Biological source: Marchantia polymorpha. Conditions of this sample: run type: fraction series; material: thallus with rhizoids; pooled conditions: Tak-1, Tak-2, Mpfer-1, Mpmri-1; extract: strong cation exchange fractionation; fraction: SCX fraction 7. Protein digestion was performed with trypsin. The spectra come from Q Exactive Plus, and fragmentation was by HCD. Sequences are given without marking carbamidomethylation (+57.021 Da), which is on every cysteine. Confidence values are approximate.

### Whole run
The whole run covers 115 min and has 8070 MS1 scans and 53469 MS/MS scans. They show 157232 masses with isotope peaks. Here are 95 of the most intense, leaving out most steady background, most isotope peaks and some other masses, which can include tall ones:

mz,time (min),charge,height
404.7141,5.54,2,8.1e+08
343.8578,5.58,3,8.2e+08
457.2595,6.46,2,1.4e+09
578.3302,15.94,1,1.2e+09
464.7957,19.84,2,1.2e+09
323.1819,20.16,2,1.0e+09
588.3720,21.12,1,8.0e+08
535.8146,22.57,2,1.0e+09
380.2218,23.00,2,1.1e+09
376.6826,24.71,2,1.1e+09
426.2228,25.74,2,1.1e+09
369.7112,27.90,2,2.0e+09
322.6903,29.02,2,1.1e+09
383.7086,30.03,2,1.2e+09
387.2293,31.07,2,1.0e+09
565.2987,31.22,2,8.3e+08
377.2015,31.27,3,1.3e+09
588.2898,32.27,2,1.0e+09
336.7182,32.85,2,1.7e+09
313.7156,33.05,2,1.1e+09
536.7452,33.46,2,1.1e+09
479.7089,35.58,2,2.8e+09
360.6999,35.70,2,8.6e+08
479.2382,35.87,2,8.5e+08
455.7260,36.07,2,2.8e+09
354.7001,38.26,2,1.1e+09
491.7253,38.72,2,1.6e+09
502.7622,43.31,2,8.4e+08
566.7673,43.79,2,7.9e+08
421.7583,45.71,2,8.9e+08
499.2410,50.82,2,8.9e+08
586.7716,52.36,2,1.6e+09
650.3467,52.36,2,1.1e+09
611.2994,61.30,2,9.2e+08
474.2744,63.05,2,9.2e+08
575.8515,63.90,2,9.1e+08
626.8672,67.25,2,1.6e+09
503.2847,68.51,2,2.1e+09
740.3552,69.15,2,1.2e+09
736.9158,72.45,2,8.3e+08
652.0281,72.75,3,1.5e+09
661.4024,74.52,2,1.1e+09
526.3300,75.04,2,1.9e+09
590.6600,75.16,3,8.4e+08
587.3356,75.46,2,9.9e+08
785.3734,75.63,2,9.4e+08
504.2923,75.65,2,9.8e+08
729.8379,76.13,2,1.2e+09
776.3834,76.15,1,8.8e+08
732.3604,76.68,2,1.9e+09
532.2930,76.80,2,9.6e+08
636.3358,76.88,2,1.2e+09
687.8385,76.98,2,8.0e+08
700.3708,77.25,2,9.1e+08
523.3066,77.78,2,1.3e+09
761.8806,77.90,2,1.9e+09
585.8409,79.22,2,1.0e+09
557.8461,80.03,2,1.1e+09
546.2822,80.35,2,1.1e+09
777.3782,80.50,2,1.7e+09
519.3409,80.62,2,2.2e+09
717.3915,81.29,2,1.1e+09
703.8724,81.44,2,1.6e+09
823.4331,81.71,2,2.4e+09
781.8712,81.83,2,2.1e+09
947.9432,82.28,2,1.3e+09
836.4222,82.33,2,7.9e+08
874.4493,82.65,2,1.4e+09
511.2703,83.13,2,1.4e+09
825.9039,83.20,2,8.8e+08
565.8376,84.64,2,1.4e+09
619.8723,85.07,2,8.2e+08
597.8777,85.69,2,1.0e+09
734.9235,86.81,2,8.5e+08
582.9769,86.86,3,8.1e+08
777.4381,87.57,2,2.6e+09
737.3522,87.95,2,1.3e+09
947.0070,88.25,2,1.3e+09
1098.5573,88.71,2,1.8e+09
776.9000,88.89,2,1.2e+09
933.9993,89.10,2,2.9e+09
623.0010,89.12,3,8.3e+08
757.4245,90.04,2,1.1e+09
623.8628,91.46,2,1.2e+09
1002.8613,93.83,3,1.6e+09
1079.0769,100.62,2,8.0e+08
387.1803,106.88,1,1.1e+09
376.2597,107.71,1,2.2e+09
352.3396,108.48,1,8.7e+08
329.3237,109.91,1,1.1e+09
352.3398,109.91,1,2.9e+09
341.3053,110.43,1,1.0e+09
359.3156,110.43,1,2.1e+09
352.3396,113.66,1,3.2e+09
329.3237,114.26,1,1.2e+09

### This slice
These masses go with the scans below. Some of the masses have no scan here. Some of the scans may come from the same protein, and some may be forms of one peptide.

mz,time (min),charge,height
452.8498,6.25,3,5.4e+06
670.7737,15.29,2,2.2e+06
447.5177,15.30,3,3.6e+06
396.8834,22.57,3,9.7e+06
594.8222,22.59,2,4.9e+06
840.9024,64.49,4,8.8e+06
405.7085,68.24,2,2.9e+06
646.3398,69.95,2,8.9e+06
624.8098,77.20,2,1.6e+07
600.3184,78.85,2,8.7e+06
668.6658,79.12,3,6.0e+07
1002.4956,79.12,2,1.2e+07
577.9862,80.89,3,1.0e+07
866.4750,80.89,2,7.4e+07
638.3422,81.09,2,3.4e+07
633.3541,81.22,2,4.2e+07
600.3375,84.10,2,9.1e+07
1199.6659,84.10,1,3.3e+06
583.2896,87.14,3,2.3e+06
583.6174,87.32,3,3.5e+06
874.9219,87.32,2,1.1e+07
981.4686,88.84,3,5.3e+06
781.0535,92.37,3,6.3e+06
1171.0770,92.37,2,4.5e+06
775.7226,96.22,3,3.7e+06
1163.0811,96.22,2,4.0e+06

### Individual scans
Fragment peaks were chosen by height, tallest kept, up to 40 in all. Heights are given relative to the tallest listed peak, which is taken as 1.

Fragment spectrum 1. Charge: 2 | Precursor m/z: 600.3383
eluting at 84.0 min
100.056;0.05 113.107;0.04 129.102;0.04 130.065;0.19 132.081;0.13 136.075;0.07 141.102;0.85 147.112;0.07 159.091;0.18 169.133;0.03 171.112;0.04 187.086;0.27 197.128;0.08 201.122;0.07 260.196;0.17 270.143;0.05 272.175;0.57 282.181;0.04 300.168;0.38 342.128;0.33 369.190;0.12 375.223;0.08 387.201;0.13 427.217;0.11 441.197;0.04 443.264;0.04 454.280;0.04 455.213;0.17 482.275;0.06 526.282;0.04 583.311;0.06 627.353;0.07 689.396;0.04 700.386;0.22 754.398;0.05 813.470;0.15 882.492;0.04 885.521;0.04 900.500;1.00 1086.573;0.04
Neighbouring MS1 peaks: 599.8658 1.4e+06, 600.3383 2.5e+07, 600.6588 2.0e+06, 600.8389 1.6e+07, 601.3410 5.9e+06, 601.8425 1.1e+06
Interpretation: LWSLVPEDIK
Confidence: 99%
Ion assignments: y1-18 at 129.102, y1 at 147.112, imm W at 159.091, int(VP-28) at 169.133, int(VP) at 197.128, int(SL) at 201.122, y2 at 260.196, a2 at 272.175, b2 at 300.168, int(PED) at 342.128, b3-18 at 369.190, y3 at 375.223, b3 at 387.201, int(VPED) at 441.197, int(PEDI) at 455.213, b4-18 at 482.275, y5-18 at 583.311, y6 at 700.386, y7 at 813.470, y8-18 at 882.492, y8 at 900.500, y9 at 1086.573

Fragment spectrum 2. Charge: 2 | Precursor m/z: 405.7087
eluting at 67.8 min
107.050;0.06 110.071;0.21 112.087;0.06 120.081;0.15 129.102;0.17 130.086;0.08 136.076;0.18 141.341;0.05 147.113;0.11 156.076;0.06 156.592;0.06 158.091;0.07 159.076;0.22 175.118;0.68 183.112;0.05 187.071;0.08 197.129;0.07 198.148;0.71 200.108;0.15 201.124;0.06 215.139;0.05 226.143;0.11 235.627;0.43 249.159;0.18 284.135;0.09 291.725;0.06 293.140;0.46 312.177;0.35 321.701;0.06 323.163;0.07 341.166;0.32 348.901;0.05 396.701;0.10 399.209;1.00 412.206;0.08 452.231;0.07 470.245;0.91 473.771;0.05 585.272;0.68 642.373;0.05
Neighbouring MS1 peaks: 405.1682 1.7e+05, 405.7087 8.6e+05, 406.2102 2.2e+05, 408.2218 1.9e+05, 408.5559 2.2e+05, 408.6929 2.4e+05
Interpretation: unidentified

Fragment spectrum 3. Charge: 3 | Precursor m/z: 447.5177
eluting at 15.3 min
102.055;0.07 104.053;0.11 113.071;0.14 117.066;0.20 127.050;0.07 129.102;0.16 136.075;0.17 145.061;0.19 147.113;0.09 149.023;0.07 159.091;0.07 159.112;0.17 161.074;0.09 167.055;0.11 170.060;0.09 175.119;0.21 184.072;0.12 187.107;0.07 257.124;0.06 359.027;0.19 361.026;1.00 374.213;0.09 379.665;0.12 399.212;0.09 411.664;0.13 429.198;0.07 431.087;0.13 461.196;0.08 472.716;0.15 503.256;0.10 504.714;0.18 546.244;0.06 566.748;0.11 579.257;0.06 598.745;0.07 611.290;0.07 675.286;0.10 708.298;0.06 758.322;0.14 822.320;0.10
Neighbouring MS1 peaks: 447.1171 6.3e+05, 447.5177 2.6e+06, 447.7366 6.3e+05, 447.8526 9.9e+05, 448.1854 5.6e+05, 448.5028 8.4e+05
Interpretation: GSGMSVM(ox)EM(ox)SHR
Confidence: 99%
Ion assignments: imm E at 102.055, imm M at 104.053, a2 at 117.066, b2-18 at 127.050, b2 at 145.061, y1 at 175.119, b3-18 at 184.072, y6-64(2+) at 379.665, y3 at 399.212, y6(2+) at 411.664, y7-64(2+) at 429.198, y7(2+) at 461.196, y8-64(2+) at 472.716, y8(2+) at 504.714, y4 at 546.244, y10-64(2+) at 566.748, y10(2+) at 598.745, y5-64 at 611.290, y5 at 675.286, y6-64 at 758.322, y6 at 822.320

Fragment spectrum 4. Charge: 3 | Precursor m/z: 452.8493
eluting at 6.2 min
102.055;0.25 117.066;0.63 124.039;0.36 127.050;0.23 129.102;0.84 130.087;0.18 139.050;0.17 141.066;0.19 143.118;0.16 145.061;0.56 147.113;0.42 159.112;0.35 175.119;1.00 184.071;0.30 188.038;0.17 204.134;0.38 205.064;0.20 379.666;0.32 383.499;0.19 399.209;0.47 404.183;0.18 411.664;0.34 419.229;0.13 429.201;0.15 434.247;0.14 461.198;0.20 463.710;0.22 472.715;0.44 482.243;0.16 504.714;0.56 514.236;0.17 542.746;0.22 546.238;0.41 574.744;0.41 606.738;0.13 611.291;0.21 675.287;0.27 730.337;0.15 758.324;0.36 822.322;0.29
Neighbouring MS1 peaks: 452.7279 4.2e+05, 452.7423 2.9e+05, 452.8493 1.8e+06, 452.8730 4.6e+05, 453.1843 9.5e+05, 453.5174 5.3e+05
Interpretation: GSGM(ox)SVMEM(diox)SHR
Confidence: 50%
Not ruled out: GSGM(ox)SVM(diox)EMSHR (40%)
Same sequence; the site is what is uncertain.
Ion assignments for the first candidate: imm E at 102.055, a2 at 117.066, b2-18 at 127.050, b2 at 145.061, y1 at 175.119, b3-18 at 184.071, y3 at 399.209, y6(2+) at 411.664, y7(2+) at 461.198, y8(2+) at 504.714, y10-64(2+) at 574.744, y10(2+) at 606.738, y6 at 822.322

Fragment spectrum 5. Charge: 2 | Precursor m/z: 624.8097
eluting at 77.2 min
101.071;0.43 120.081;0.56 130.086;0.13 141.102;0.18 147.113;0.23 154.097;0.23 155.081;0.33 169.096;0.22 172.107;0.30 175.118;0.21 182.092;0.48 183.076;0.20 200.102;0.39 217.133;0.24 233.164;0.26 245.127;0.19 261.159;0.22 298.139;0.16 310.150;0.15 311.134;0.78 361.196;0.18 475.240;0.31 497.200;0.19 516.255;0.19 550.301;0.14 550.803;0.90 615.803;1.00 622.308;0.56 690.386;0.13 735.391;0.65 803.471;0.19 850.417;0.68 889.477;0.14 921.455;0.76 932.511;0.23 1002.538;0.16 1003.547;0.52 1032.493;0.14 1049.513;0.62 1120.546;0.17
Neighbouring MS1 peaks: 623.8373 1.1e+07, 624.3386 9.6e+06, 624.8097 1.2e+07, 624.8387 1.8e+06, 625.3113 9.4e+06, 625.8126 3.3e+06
Interpretation: QAQADLFNWR
Confidence: 99%
Ion assignments: a1 at 101.071, imm F at 120.081, a2 at 172.107, y1 at 175.118, b2-18 at 182.092, b2-17 at 183.076, b2 at 200.102, int(LF-28) at 233.164, int(LF) at 261.159, b3-18 at 310.150, b3-17 at 311.134, y2 at 361.196, y3 at 475.240, b5-17 at 497.200, y8-18(2+) at 516.255, prec-18(2+) at 615.803, y4 at 622.308, y5 at 735.391, y6 at 850.417, y7 at 921.455, y8-17 at 1032.493, y8 at 1049.513, y9 at 1120.546

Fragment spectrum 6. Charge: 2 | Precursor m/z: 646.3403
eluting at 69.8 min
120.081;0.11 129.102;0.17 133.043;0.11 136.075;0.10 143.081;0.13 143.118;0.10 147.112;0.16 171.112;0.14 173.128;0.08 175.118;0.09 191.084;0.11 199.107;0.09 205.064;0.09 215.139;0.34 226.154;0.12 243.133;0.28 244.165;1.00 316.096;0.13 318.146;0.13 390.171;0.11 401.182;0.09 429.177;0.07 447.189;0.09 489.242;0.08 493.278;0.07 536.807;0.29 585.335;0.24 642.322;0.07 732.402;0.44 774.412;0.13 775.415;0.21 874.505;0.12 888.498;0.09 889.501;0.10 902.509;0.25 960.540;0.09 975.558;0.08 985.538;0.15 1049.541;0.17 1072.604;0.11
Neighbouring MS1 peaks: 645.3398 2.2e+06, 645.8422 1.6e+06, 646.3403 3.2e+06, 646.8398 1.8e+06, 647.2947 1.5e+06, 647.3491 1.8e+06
Interpretation: IEM(ox)GLFGNAVPK
Confidence: 99%
Ion assignments: imm F at 120.081, y1-18 at 129.102, int(GL-28) at 143.118, y1 at 147.112, int(GL) at 171.112, int(M(ox)G) at 205.064, a2 at 215.139, y2-18 at 226.154, b2 at 243.133, y2 at 244.165, int(M(ox)GL) at 318.146, b3 at 390.171, b4-18 at 429.177, b4 at 447.189, y6 at 585.335, y7 at 732.402, y9 at 902.509, y10-64 at 985.538, y10 at 1049.541

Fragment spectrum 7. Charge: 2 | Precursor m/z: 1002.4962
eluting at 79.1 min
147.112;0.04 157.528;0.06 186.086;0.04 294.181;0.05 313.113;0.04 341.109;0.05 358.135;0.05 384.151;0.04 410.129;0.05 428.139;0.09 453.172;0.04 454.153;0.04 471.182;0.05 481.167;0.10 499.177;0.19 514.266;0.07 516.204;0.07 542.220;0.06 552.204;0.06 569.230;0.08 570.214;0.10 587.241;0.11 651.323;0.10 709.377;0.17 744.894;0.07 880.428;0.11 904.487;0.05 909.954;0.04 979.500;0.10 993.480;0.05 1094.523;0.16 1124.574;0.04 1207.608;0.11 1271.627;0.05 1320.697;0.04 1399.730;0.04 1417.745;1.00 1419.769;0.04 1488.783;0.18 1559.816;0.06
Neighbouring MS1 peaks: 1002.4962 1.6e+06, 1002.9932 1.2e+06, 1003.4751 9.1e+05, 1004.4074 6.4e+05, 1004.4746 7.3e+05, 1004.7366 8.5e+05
Interpretation: ANGDSAAPLLDVTQHGYFK
Confidence: 98%
Ion assignments: y1 at 147.112, b2 at 186.086, y2 at 294.181, b4-17 at 341.109, b4 at 358.135, b5-17 at 428.139, b6-17 at 499.177, y4 at 514.266, b6 at 516.204, b7-18 at 569.230, b7-17 at 570.214, b7 at 587.241, y5 at 651.323, y12(2+) at 709.377, y13(2+) at 744.894, y7 at 880.428, y17(2+) at 909.954, y8 at 979.500, prec-18(2+) at 993.480, y9 at 1094.523, y10 at 1207.608, y11 at 1320.697, y12-18 at 1399.730, y12 at 1417.745, y13 at 1488.783, y14 at 1559.816

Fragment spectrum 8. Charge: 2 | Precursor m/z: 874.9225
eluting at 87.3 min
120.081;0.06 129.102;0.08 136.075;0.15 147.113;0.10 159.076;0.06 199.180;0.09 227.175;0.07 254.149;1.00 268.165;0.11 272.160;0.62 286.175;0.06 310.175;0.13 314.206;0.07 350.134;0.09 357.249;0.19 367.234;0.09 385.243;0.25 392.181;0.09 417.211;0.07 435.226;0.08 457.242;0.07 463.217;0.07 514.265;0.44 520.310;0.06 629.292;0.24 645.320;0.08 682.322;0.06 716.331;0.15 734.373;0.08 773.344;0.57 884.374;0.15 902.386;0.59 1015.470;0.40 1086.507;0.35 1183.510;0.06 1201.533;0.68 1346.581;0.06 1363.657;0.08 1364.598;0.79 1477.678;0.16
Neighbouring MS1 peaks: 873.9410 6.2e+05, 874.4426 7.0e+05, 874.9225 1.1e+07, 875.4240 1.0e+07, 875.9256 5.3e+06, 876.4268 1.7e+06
Interpretation: ASLLYDAIEGSN(deam)GFYK
Confidence: 99%
Ion assignments: imm F at 120.081, y1-18 at 129.102, imm Y at 136.075, y1 at 147.113, b2 at 159.076, int(LL-28) at 199.180, int(LL) at 227.175, b3-18 at 254.149, b3 at 272.160, y2 at 310.175, int(SLL) at 314.206, int(YDA) at 350.134, a4 at 357.249, b4-18 at 367.234, b4 at 385.243, int(LYD) at 392.181, y3 at 457.242, int(LYDA) at 463.217, y4 at 514.265, y5 at 629.292, b6-18 at 645.320, b7 at 734.373, y7 at 773.344, y8-18 at 884.374, y8 at 902.386, y9 at 1015.470, y10 at 1086.507, y11 at 1201.533, y12-18 at 1346.581, y12 at 1364.598, y13 at 1477.678

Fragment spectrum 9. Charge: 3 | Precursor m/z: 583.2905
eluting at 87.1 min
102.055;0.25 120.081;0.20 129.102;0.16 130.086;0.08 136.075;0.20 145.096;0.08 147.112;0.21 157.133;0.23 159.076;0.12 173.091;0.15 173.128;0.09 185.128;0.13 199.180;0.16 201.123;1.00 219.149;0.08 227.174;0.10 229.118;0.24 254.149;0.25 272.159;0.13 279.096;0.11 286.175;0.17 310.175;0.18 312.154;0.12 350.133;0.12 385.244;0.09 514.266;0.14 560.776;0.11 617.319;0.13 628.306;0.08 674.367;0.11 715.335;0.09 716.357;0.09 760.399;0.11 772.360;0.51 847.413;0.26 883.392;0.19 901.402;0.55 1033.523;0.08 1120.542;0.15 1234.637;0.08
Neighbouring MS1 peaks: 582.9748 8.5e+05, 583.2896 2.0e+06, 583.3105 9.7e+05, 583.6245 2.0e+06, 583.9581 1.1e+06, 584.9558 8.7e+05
Against scan 8, the neutral mass is about 0.98 Da lighter. Shared peaks include that scan's b2, b3, b4, y1, y2 and y4. Shifted by that mass: that scan's y5 to 628.306, y7 to 772.360, y8 to 901.402.
Interpretation: ASLLYDAIEGSNGFYK
Confidence: 99%
Ion assignments: imm E at 102.055, imm F at 120.081, y1-18 at 129.102, y1-17 at 130.086, imm Y at 136.075, y1 at 147.112, int(AI-28) at 157.133, b2 at 159.076, int(SL-28) at 173.128, int(AI) at 185.128, int(LL-28) at 199.180, int(SL) at 201.123, int(LL) at 227.174, b3-18 at 254.149, b3 at 272.159, int(YD) at 279.096, y2 at 310.175, int(YDA) at 350.133, b4 at 385.244, y4 at 514.266, y5 at 628.306, y6 at 715.335, b7-18 at 716.357, y7 at 772.360, y8-18 at 883.392, y8 at 901.402, b10 at 1033.523, b11 at 1120.542

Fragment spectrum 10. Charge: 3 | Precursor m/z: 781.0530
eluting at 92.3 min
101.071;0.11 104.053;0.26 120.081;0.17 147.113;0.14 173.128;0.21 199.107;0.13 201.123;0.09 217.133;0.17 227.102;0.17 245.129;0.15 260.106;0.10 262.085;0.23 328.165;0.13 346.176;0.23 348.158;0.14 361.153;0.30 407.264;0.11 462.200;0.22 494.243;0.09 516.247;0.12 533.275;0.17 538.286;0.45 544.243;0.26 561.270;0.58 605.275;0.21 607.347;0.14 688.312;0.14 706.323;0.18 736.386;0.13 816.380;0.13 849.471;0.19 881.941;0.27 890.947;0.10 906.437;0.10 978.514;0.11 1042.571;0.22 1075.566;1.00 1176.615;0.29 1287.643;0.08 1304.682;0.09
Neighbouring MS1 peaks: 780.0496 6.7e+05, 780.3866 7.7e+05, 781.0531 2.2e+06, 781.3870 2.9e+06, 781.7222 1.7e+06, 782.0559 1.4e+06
Interpretation: SLM(ox)NVPFTMQTPELEAEFIK
Confidence: 99%
Ion assignments: imm Q at 101.071, imm M at 104.053, imm F at 120.081, y1 at 147.113, a2 at 173.128, int(TP) at 199.107, b2 at 201.123, int(PF-28) at 217.133, int(PE) at 227.102, int(PF) at 245.129, int(MQ) at 260.106, int(M(ox)N) at 262.085, int(PFT-18) at 328.165, int(PFT) at 346.176, b3 at 348.158, int(M(ox)NV) at 361.153, y3 at 407.264, b4 at 462.200, a5 at 533.275, y9(2+) at 538.286, b5-17 at 544.243, b5 at 561.270, int(PFTMQ) at 605.275, y5 at 607.347, int(PFTMQT) at 706.323, y6 at 736.386, y7 at 849.471, y15-18(2+) at 881.941, y15(2+) at 890.947, b8 at 906.437, y8 at 978.514, y9 at 1075.566, y10 at 1176.615, y11-17 at 1287.643, y11 at 1304.682

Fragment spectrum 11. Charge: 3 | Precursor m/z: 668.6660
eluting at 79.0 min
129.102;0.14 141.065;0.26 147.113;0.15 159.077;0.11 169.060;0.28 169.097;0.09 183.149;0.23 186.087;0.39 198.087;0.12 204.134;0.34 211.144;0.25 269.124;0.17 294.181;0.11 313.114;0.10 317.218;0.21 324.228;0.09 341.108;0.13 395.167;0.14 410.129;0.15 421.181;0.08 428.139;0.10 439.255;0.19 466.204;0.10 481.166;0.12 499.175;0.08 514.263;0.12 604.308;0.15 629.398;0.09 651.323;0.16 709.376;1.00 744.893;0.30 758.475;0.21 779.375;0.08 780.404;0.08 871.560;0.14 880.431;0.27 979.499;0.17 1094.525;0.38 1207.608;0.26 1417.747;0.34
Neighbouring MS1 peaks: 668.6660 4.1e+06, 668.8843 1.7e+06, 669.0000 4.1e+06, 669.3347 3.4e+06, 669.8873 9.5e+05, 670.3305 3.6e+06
Same neutral mass as scan 7, at another charge and at about the same time. Recurring here: that scan's y5, y7, y8, y9, y10, y12, y12(2+) and y13(2+).
Interpretation: ANGDSAAPLLDVTQHGYFK
Confidence: 99%
Ion assignments: y1-18 at 129.102, int(SA-18) at 141.065, y1 at 147.113, int(SA) at 159.077, b2-17 at 169.060, int(AP) at 169.097, int(PL-28) at 183.149, b2 at 186.087, int(PL) at 211.144, y2 at 294.181, int(PLL) at 324.228, b4-17 at 341.108, b5-17 at 428.139, int(PLLD) at 439.255, b6-17 at 499.175, y4 at 514.263, y10(2+) at 604.308, y5 at 651.323, y12(2+) at 709.376, y13(2+) at 744.893, y6 at 779.375, y7 at 880.431, y8 at 979.499, y9 at 1094.525, y10 at 1207.608, y12 at 1417.747

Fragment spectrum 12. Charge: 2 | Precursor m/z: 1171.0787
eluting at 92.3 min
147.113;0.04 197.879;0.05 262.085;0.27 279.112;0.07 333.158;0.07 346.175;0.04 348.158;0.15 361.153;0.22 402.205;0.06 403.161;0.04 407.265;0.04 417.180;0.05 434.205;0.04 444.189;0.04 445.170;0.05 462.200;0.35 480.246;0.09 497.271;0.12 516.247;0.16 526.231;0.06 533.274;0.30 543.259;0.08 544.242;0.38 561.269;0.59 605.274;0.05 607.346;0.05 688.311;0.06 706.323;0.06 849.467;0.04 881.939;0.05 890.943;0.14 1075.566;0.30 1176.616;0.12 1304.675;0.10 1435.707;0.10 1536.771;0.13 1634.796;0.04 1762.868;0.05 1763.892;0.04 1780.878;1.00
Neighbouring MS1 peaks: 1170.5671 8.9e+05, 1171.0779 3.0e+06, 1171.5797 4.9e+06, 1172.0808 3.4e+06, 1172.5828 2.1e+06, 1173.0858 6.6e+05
Same neutral mass as scan 10, in a different charge state and at about the same time. The peaks in common include that scan's y1, y3, y5, y7, y9, y10, y11 and y15(2+).
Interpretation: SLM(ox)NVPFTMQTPELEAEFIK
Confidence: 99%
Ion assignments: y1 at 147.113, int(M(ox)N) at 262.085, int(PFT) at 346.175, b3 at 348.158, int(M(ox)NV) at 361.153, y3 at 407.265, a4 at 434.205, b4-18 at 444.189, b4-17 at 445.170, b4 at 462.200, b5-64 at 497.271, a5 at 533.274, b5-18 at 543.259, b5-17 at 544.242, b5 at 561.269, int(PFTMQ) at 605.274, y5 at 607.346, int(PFTMQT) at 706.323, y7 at 849.467, y15-18(2+) at 881.939, y15(2+) at 890.943, y9 at 1075.566, y10 at 1176.616, y11 at 1304.675, y12 at 1435.707, y13 at 1536.771, y15-18 at 1762.868, y15 at 1780.878

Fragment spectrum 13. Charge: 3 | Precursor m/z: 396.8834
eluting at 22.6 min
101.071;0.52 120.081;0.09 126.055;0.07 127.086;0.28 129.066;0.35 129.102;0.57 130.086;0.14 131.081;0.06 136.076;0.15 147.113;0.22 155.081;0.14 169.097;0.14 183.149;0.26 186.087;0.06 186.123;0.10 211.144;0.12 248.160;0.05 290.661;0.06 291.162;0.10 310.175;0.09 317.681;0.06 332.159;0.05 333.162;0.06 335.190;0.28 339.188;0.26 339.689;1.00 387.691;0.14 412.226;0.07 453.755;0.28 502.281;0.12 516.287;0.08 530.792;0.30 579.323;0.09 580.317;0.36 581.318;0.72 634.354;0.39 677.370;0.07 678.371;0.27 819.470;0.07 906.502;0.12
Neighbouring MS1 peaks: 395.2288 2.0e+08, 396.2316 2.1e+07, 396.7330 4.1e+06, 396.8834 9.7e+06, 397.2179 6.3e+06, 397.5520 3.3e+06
Interpretation: GAGPSGKPLNYK
Confidence: 99%
Ion assignments: a2 at 101.071, b2 at 129.066, y1-18 at 129.102, y1-17 at 130.086, imm Y at 136.076, y1 at 147.113, b3 at 186.087, y2 at 310.175, y5(2+) at 317.681, y9(3+) at 335.190, y8(2+) at 453.755, y9(2+) at 502.281, y10(2+) at 530.792, y5 at 634.354, y7 at 819.470, y8 at 906.502

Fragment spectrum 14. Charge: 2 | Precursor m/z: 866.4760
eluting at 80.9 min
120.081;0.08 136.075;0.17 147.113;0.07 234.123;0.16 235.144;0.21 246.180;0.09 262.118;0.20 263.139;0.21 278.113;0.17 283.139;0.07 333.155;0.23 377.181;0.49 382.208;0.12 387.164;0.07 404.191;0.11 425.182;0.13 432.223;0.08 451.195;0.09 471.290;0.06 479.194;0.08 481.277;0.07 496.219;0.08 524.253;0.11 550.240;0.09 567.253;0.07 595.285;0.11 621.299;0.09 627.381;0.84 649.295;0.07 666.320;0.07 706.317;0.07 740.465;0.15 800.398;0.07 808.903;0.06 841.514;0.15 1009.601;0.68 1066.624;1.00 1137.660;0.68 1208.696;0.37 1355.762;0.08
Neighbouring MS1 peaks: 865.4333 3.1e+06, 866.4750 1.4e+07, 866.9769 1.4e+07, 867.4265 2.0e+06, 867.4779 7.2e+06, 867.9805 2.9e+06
Interpretation: VYNFAAGPATLPANVVK
Confidence: 99%
Ion assignments: imm F at 120.081, imm Y at 136.075, y1 at 147.113, int(NF-28) at 234.123, a2 at 235.144, y2 at 246.180, int(NF) at 262.118, b2 at 263.139, int(YN) at 278.113, int(PAN) at 283.139, int(NFA) at 333.155, b3 at 377.181, int(PANV) at 382.208, int(NFAA) at 404.191, int(YNF) at 425.182, int(PANVV) at 481.277, int(YNFA) at 496.219, b4 at 524.253, b5 at 595.285, y6 at 627.381, b6-17 at 649.295, b6 at 666.320, b7-17 at 706.317, y7 at 740.465, y8 at 841.514, y10 at 1009.601, y11 at 1066.624, y12 at 1137.660, y13 at 1208.696, y14 at 1355.762

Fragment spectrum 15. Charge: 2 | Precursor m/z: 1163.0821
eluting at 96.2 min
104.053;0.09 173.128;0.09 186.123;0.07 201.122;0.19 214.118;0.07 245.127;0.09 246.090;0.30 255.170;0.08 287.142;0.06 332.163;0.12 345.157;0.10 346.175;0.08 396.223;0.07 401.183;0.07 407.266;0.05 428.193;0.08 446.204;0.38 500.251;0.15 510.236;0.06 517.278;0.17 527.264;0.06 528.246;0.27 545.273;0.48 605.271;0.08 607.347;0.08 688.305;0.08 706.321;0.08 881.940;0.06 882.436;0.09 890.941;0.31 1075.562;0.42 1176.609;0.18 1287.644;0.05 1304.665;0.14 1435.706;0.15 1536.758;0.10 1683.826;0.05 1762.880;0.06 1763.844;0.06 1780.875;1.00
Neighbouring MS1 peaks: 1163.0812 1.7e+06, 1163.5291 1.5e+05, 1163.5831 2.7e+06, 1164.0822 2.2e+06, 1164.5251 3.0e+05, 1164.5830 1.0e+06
Against scan 10, this peptide measures about 15.99 Da lighter. The peaks in common include that scan's b2, y3, y5, y9, y10, y11 and y15(2+). Moved by the same mass: scan 10's b3 to 332.163, b4 to 446.204, b5 to 545.273.
Interpretation: SLMNVPFTMQTPELEAEFIK
Confidence: 99%
Ion assignments: imm M at 104.053, a2 at 173.128, int(NV-28) at 186.123, b2 at 201.122, int(NV) at 214.118, int(PF) at 245.127, int(MN) at 246.090, b3 at 332.163, int(MNV) at 345.157, int(PFT) at 346.175, y3 at 407.266, b4-18 at 428.193, b4 at 446.204, a5 at 517.278, b5-18 at 527.264, b5-17 at 528.246, b5 at 545.273, int(PFTMQ) at 605.271, y5 at 607.347, int(PFTMQT) at 706.321, y15-18(2+) at 881.940, y15-17(2+) at 882.436, y15(2+) at 890.941, y9 at 1075.562, y10 at 1176.609, y11-17 at 1287.644, y11 at 1304.665, y12 at 1435.706, y13 at 1536.758, y14 at 1683.826, y15-18 at 1762.880, y15-17 at 1763.844, y15 at 1780.875

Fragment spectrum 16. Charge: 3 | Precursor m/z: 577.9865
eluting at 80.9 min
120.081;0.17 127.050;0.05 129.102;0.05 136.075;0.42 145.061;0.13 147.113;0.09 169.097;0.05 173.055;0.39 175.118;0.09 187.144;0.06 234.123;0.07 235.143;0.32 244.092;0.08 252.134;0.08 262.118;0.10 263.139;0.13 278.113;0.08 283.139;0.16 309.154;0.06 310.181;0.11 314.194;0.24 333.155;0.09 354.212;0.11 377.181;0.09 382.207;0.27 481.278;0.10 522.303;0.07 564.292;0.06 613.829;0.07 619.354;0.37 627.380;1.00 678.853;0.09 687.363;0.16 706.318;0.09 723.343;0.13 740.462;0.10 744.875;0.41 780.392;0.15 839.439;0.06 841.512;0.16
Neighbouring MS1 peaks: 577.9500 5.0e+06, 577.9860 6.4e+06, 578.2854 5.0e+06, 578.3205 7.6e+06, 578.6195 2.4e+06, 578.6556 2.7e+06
The same neutral mass as scan 14, in a different charge state and at about the same time. Recurring here: scan 14's b2, b3, y1, y6, y7 and y8.
Interpretation: VYNFAAGPATLPANVVK
Confidence: 90%
Ion assignments: imm F at 120.081, y1-18 at 129.102, imm Y at 136.075, y1 at 147.113, int(PA) at 169.097, int(NF-28) at 234.123, a2 at 235.143, int(NF) at 262.118, b2 at 263.139, int(YN) at 278.113, int(PAN) at 283.139, y6(2+) at 314.194, int(NFA) at 333.155, b3 at 377.181, int(PANV) at 382.207, int(PANVV) at 481.278, y6 at 627.380, b7-17 at 706.318, b7 at 723.343, y7 at 740.462, y8 at 841.512

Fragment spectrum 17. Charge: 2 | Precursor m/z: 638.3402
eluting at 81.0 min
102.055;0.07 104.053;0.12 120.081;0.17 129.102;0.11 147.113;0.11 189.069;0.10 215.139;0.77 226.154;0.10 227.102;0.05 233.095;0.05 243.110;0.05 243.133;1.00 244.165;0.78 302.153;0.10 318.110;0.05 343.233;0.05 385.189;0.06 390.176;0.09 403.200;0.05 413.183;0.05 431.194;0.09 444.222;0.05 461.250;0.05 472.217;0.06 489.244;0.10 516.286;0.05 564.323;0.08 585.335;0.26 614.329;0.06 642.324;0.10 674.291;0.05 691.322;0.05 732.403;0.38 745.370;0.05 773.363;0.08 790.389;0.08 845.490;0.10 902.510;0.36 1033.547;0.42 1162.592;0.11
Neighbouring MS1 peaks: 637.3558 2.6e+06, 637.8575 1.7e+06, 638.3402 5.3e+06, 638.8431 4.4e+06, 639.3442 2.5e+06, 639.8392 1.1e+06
Relative to scan 6, the neutral mass is about 16.00 Da lighter. Recurring here: that scan's b2, y1, y2, y6, y7 and y9. Moved by the same mass: scan 6's b4 to 431.194, y10 to 1033.547.
Interpretation: IEMGLFGNAVPK
Confidence: 99%
Ion assignments: imm E at 102.055, imm M at 104.053, imm F at 120.081, y1-18 at 129.102, y1 at 147.113, int(MG) at 189.069, a2 at 215.139, y2-18 at 226.154, int(GNA) at 243.110, b2 at 243.133, y2 at 244.165, int(MGL) at 302.153, int(EMG) at 318.110, y3 at 343.233, int(FGNA) at 390.176, a4 at 403.200, b4-18 at 413.183, b4 at 431.194, y6 at 585.335, y7 at 732.403, y8 at 845.490, y9 at 902.510, y10 at 1033.547, y11 at 1162.592

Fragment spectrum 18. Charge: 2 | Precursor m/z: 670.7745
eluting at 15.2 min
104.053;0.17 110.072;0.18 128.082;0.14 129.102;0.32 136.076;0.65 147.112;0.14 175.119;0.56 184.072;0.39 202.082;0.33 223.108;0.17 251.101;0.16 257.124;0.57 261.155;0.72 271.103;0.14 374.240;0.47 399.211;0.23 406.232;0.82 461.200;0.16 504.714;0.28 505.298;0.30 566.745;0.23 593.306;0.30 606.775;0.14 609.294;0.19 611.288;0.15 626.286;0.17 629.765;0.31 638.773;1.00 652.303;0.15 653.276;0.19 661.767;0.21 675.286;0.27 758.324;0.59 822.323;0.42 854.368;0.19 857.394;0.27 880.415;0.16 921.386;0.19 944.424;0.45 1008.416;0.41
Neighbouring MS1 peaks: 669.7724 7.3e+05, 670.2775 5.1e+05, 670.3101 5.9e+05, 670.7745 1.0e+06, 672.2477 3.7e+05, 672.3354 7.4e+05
The same neutral mass as scan 3, in a different charge state and at about the same time. Shared peaks include that scan's y1, y3, y5, y6, y7(2+) and y8(2+).
Interpretation: GSGMSVM(ox)EM(ox)SHR
Confidence: 99%
Ion assignments: imm M at 104.053, imm H at 110.072, y1 at 175.119, b3-18 at 184.072, b3 at 202.082, y3 at 399.211, y7(2+) at 461.200, y8(2+) at 504.714, y5-64 at 611.288, prec-64(2+) at 638.773, prec-18(2+) at 661.767, y5 at 675.286, y6-64 at 758.324, y6 at 822.323, y7-64 at 857.394, y7 at 921.386, y8-64 at 944.424, y8 at 1008.416

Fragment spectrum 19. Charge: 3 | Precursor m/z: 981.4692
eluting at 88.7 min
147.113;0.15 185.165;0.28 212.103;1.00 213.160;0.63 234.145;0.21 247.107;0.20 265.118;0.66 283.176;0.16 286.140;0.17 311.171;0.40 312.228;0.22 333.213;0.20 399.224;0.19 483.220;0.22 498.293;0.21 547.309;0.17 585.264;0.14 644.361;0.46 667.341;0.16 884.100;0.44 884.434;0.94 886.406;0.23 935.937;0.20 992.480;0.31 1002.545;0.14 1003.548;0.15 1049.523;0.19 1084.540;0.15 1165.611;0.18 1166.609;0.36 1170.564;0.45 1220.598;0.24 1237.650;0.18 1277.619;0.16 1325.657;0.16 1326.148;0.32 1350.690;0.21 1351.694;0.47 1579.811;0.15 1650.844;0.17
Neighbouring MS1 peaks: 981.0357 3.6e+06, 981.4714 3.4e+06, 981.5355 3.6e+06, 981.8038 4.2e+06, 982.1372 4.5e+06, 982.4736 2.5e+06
Interpretation: EYPNVGDAILVADMSSNFCSKPVDVSK
Confidence: 90%
Ion assignments: y1 at 147.113, y2 at 234.145, a2 at 265.118, int(VAD) at 286.140, int(PNV) at 311.171, y3 at 333.213, int(LVAD) at 399.224, int(PNVGD) at 483.220, y5 at 547.309, b5-18 at 585.264, y6 at 644.361, y25(3+) at 884.100, y25(3+) 13C at 884.434, y16(2+) at 886.406, y17(2+) at 935.937, y18(2+) at 992.480, y20(2+) at 1084.540, y22(2+) at 1170.564, y25(2+) at 1325.657, y25(2+) 13C at 1326.148

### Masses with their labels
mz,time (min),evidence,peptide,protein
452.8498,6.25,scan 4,GSGM(ox)SVMEM(diox)SHR (site uncertain),phosphoserine transaminase (A0A176VZU4)
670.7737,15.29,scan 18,GSGMSVM(ox)EM(ox)SHR,phosphoserine transaminase (A0A176VZU4)
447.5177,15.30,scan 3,GSGMSVM(ox)EM(ox)SHR,phosphoserine transaminase (A0A176VZU4)
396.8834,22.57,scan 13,GAGPSGKPLNYK,Peptidyl-prolyl cis-trans isomerase (A0AAF6ASR4)
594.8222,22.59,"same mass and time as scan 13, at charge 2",GAGPSGKPLNYK,Peptidyl-prolyl cis-trans isomerase (A0AAF6ASR4)
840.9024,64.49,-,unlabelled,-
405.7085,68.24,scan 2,unlabelled,-
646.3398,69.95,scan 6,IEM(ox)GLFGNAVPK,Peptidyl-prolyl cis-trans isomerase (A0AAF6ASR4)
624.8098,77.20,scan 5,QAQADLFNWR,phosphoserine transaminase (A0A176VZU4)
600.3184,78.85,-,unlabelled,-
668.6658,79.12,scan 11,ANGDSAAPLLDVTQHGYFK,phosphoserine transaminase (A0A176VZU4)
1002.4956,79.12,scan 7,ANGDSAAPLLDVTQHGYFK,phosphoserine transaminase (A0A176VZU4)
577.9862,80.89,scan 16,VYNFAAGPATLPANVVK,phosphoserine transaminase (A0A176VZU4)
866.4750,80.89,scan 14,VYNFAAGPATLPANVVK,phosphoserine transaminase (A0A176VZU4)
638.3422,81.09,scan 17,IEMGLFGNAVPK,Peptidyl-prolyl cis-trans isomerase (A0AAF6ASR4)
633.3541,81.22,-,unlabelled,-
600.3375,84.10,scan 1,LWSLVPEDIK,phosphoserine transaminase (A0A176VZU4)
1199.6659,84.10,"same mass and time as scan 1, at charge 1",LWSLVPEDIK,phosphoserine transaminase (A0A176VZU4)
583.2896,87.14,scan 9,ASLLYDAIEGSNGFYK,phosphoserine transaminase (A0A176VZU4)
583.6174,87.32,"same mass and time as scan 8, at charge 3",ASLLYDAIEGSN(deam)GFYK,phosphoserine transaminase (A0A176VZU4)
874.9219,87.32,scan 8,ASLLYDAIEGSN(deam)GFYK,phosphoserine transaminase (A0A176VZU4)
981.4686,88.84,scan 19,EYPNVGDAILVADMSSNFCSKPVDVSK,phosphoserine transaminase (A0A176VZU4)
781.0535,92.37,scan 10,SLM(ox)NVPFTMQTPELEAEFIK,phosphoserine transaminase (A0A176VZU4)
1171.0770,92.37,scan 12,SLM(ox)NVPFTMQTPELEAEFIK,phosphoserine transaminase (A0A176VZU4)
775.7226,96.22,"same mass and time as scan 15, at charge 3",SLMNVPFTMQTPELEAEFIK,phosphoserine transaminase (A0A176VZU4)
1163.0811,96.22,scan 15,SLMNVPFTMQTPELEAEFIK,phosphoserine transaminase (A0A176VZU4)

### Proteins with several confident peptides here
- Scans 1, 3, 4, 5, 7, 8, 9, 10, 11, 12, 14, 15, 16, 18 and 19: 8 peptides of phosphoserine transaminase (AXG93_4368s2020, A0A176VZU4). These scans cover residues 78-87, 90-108, 334-372, 490-516, 601-616 and 625-644 of its 692 residues.
- Scans 6, 13 and 17: 2 peptides of Peptidyl-prolyl cis-trans isomerase (Mp_1g21570, A0AAF6ASR4). These scans cover residues 56-67 and 81-92 of its 209 residues.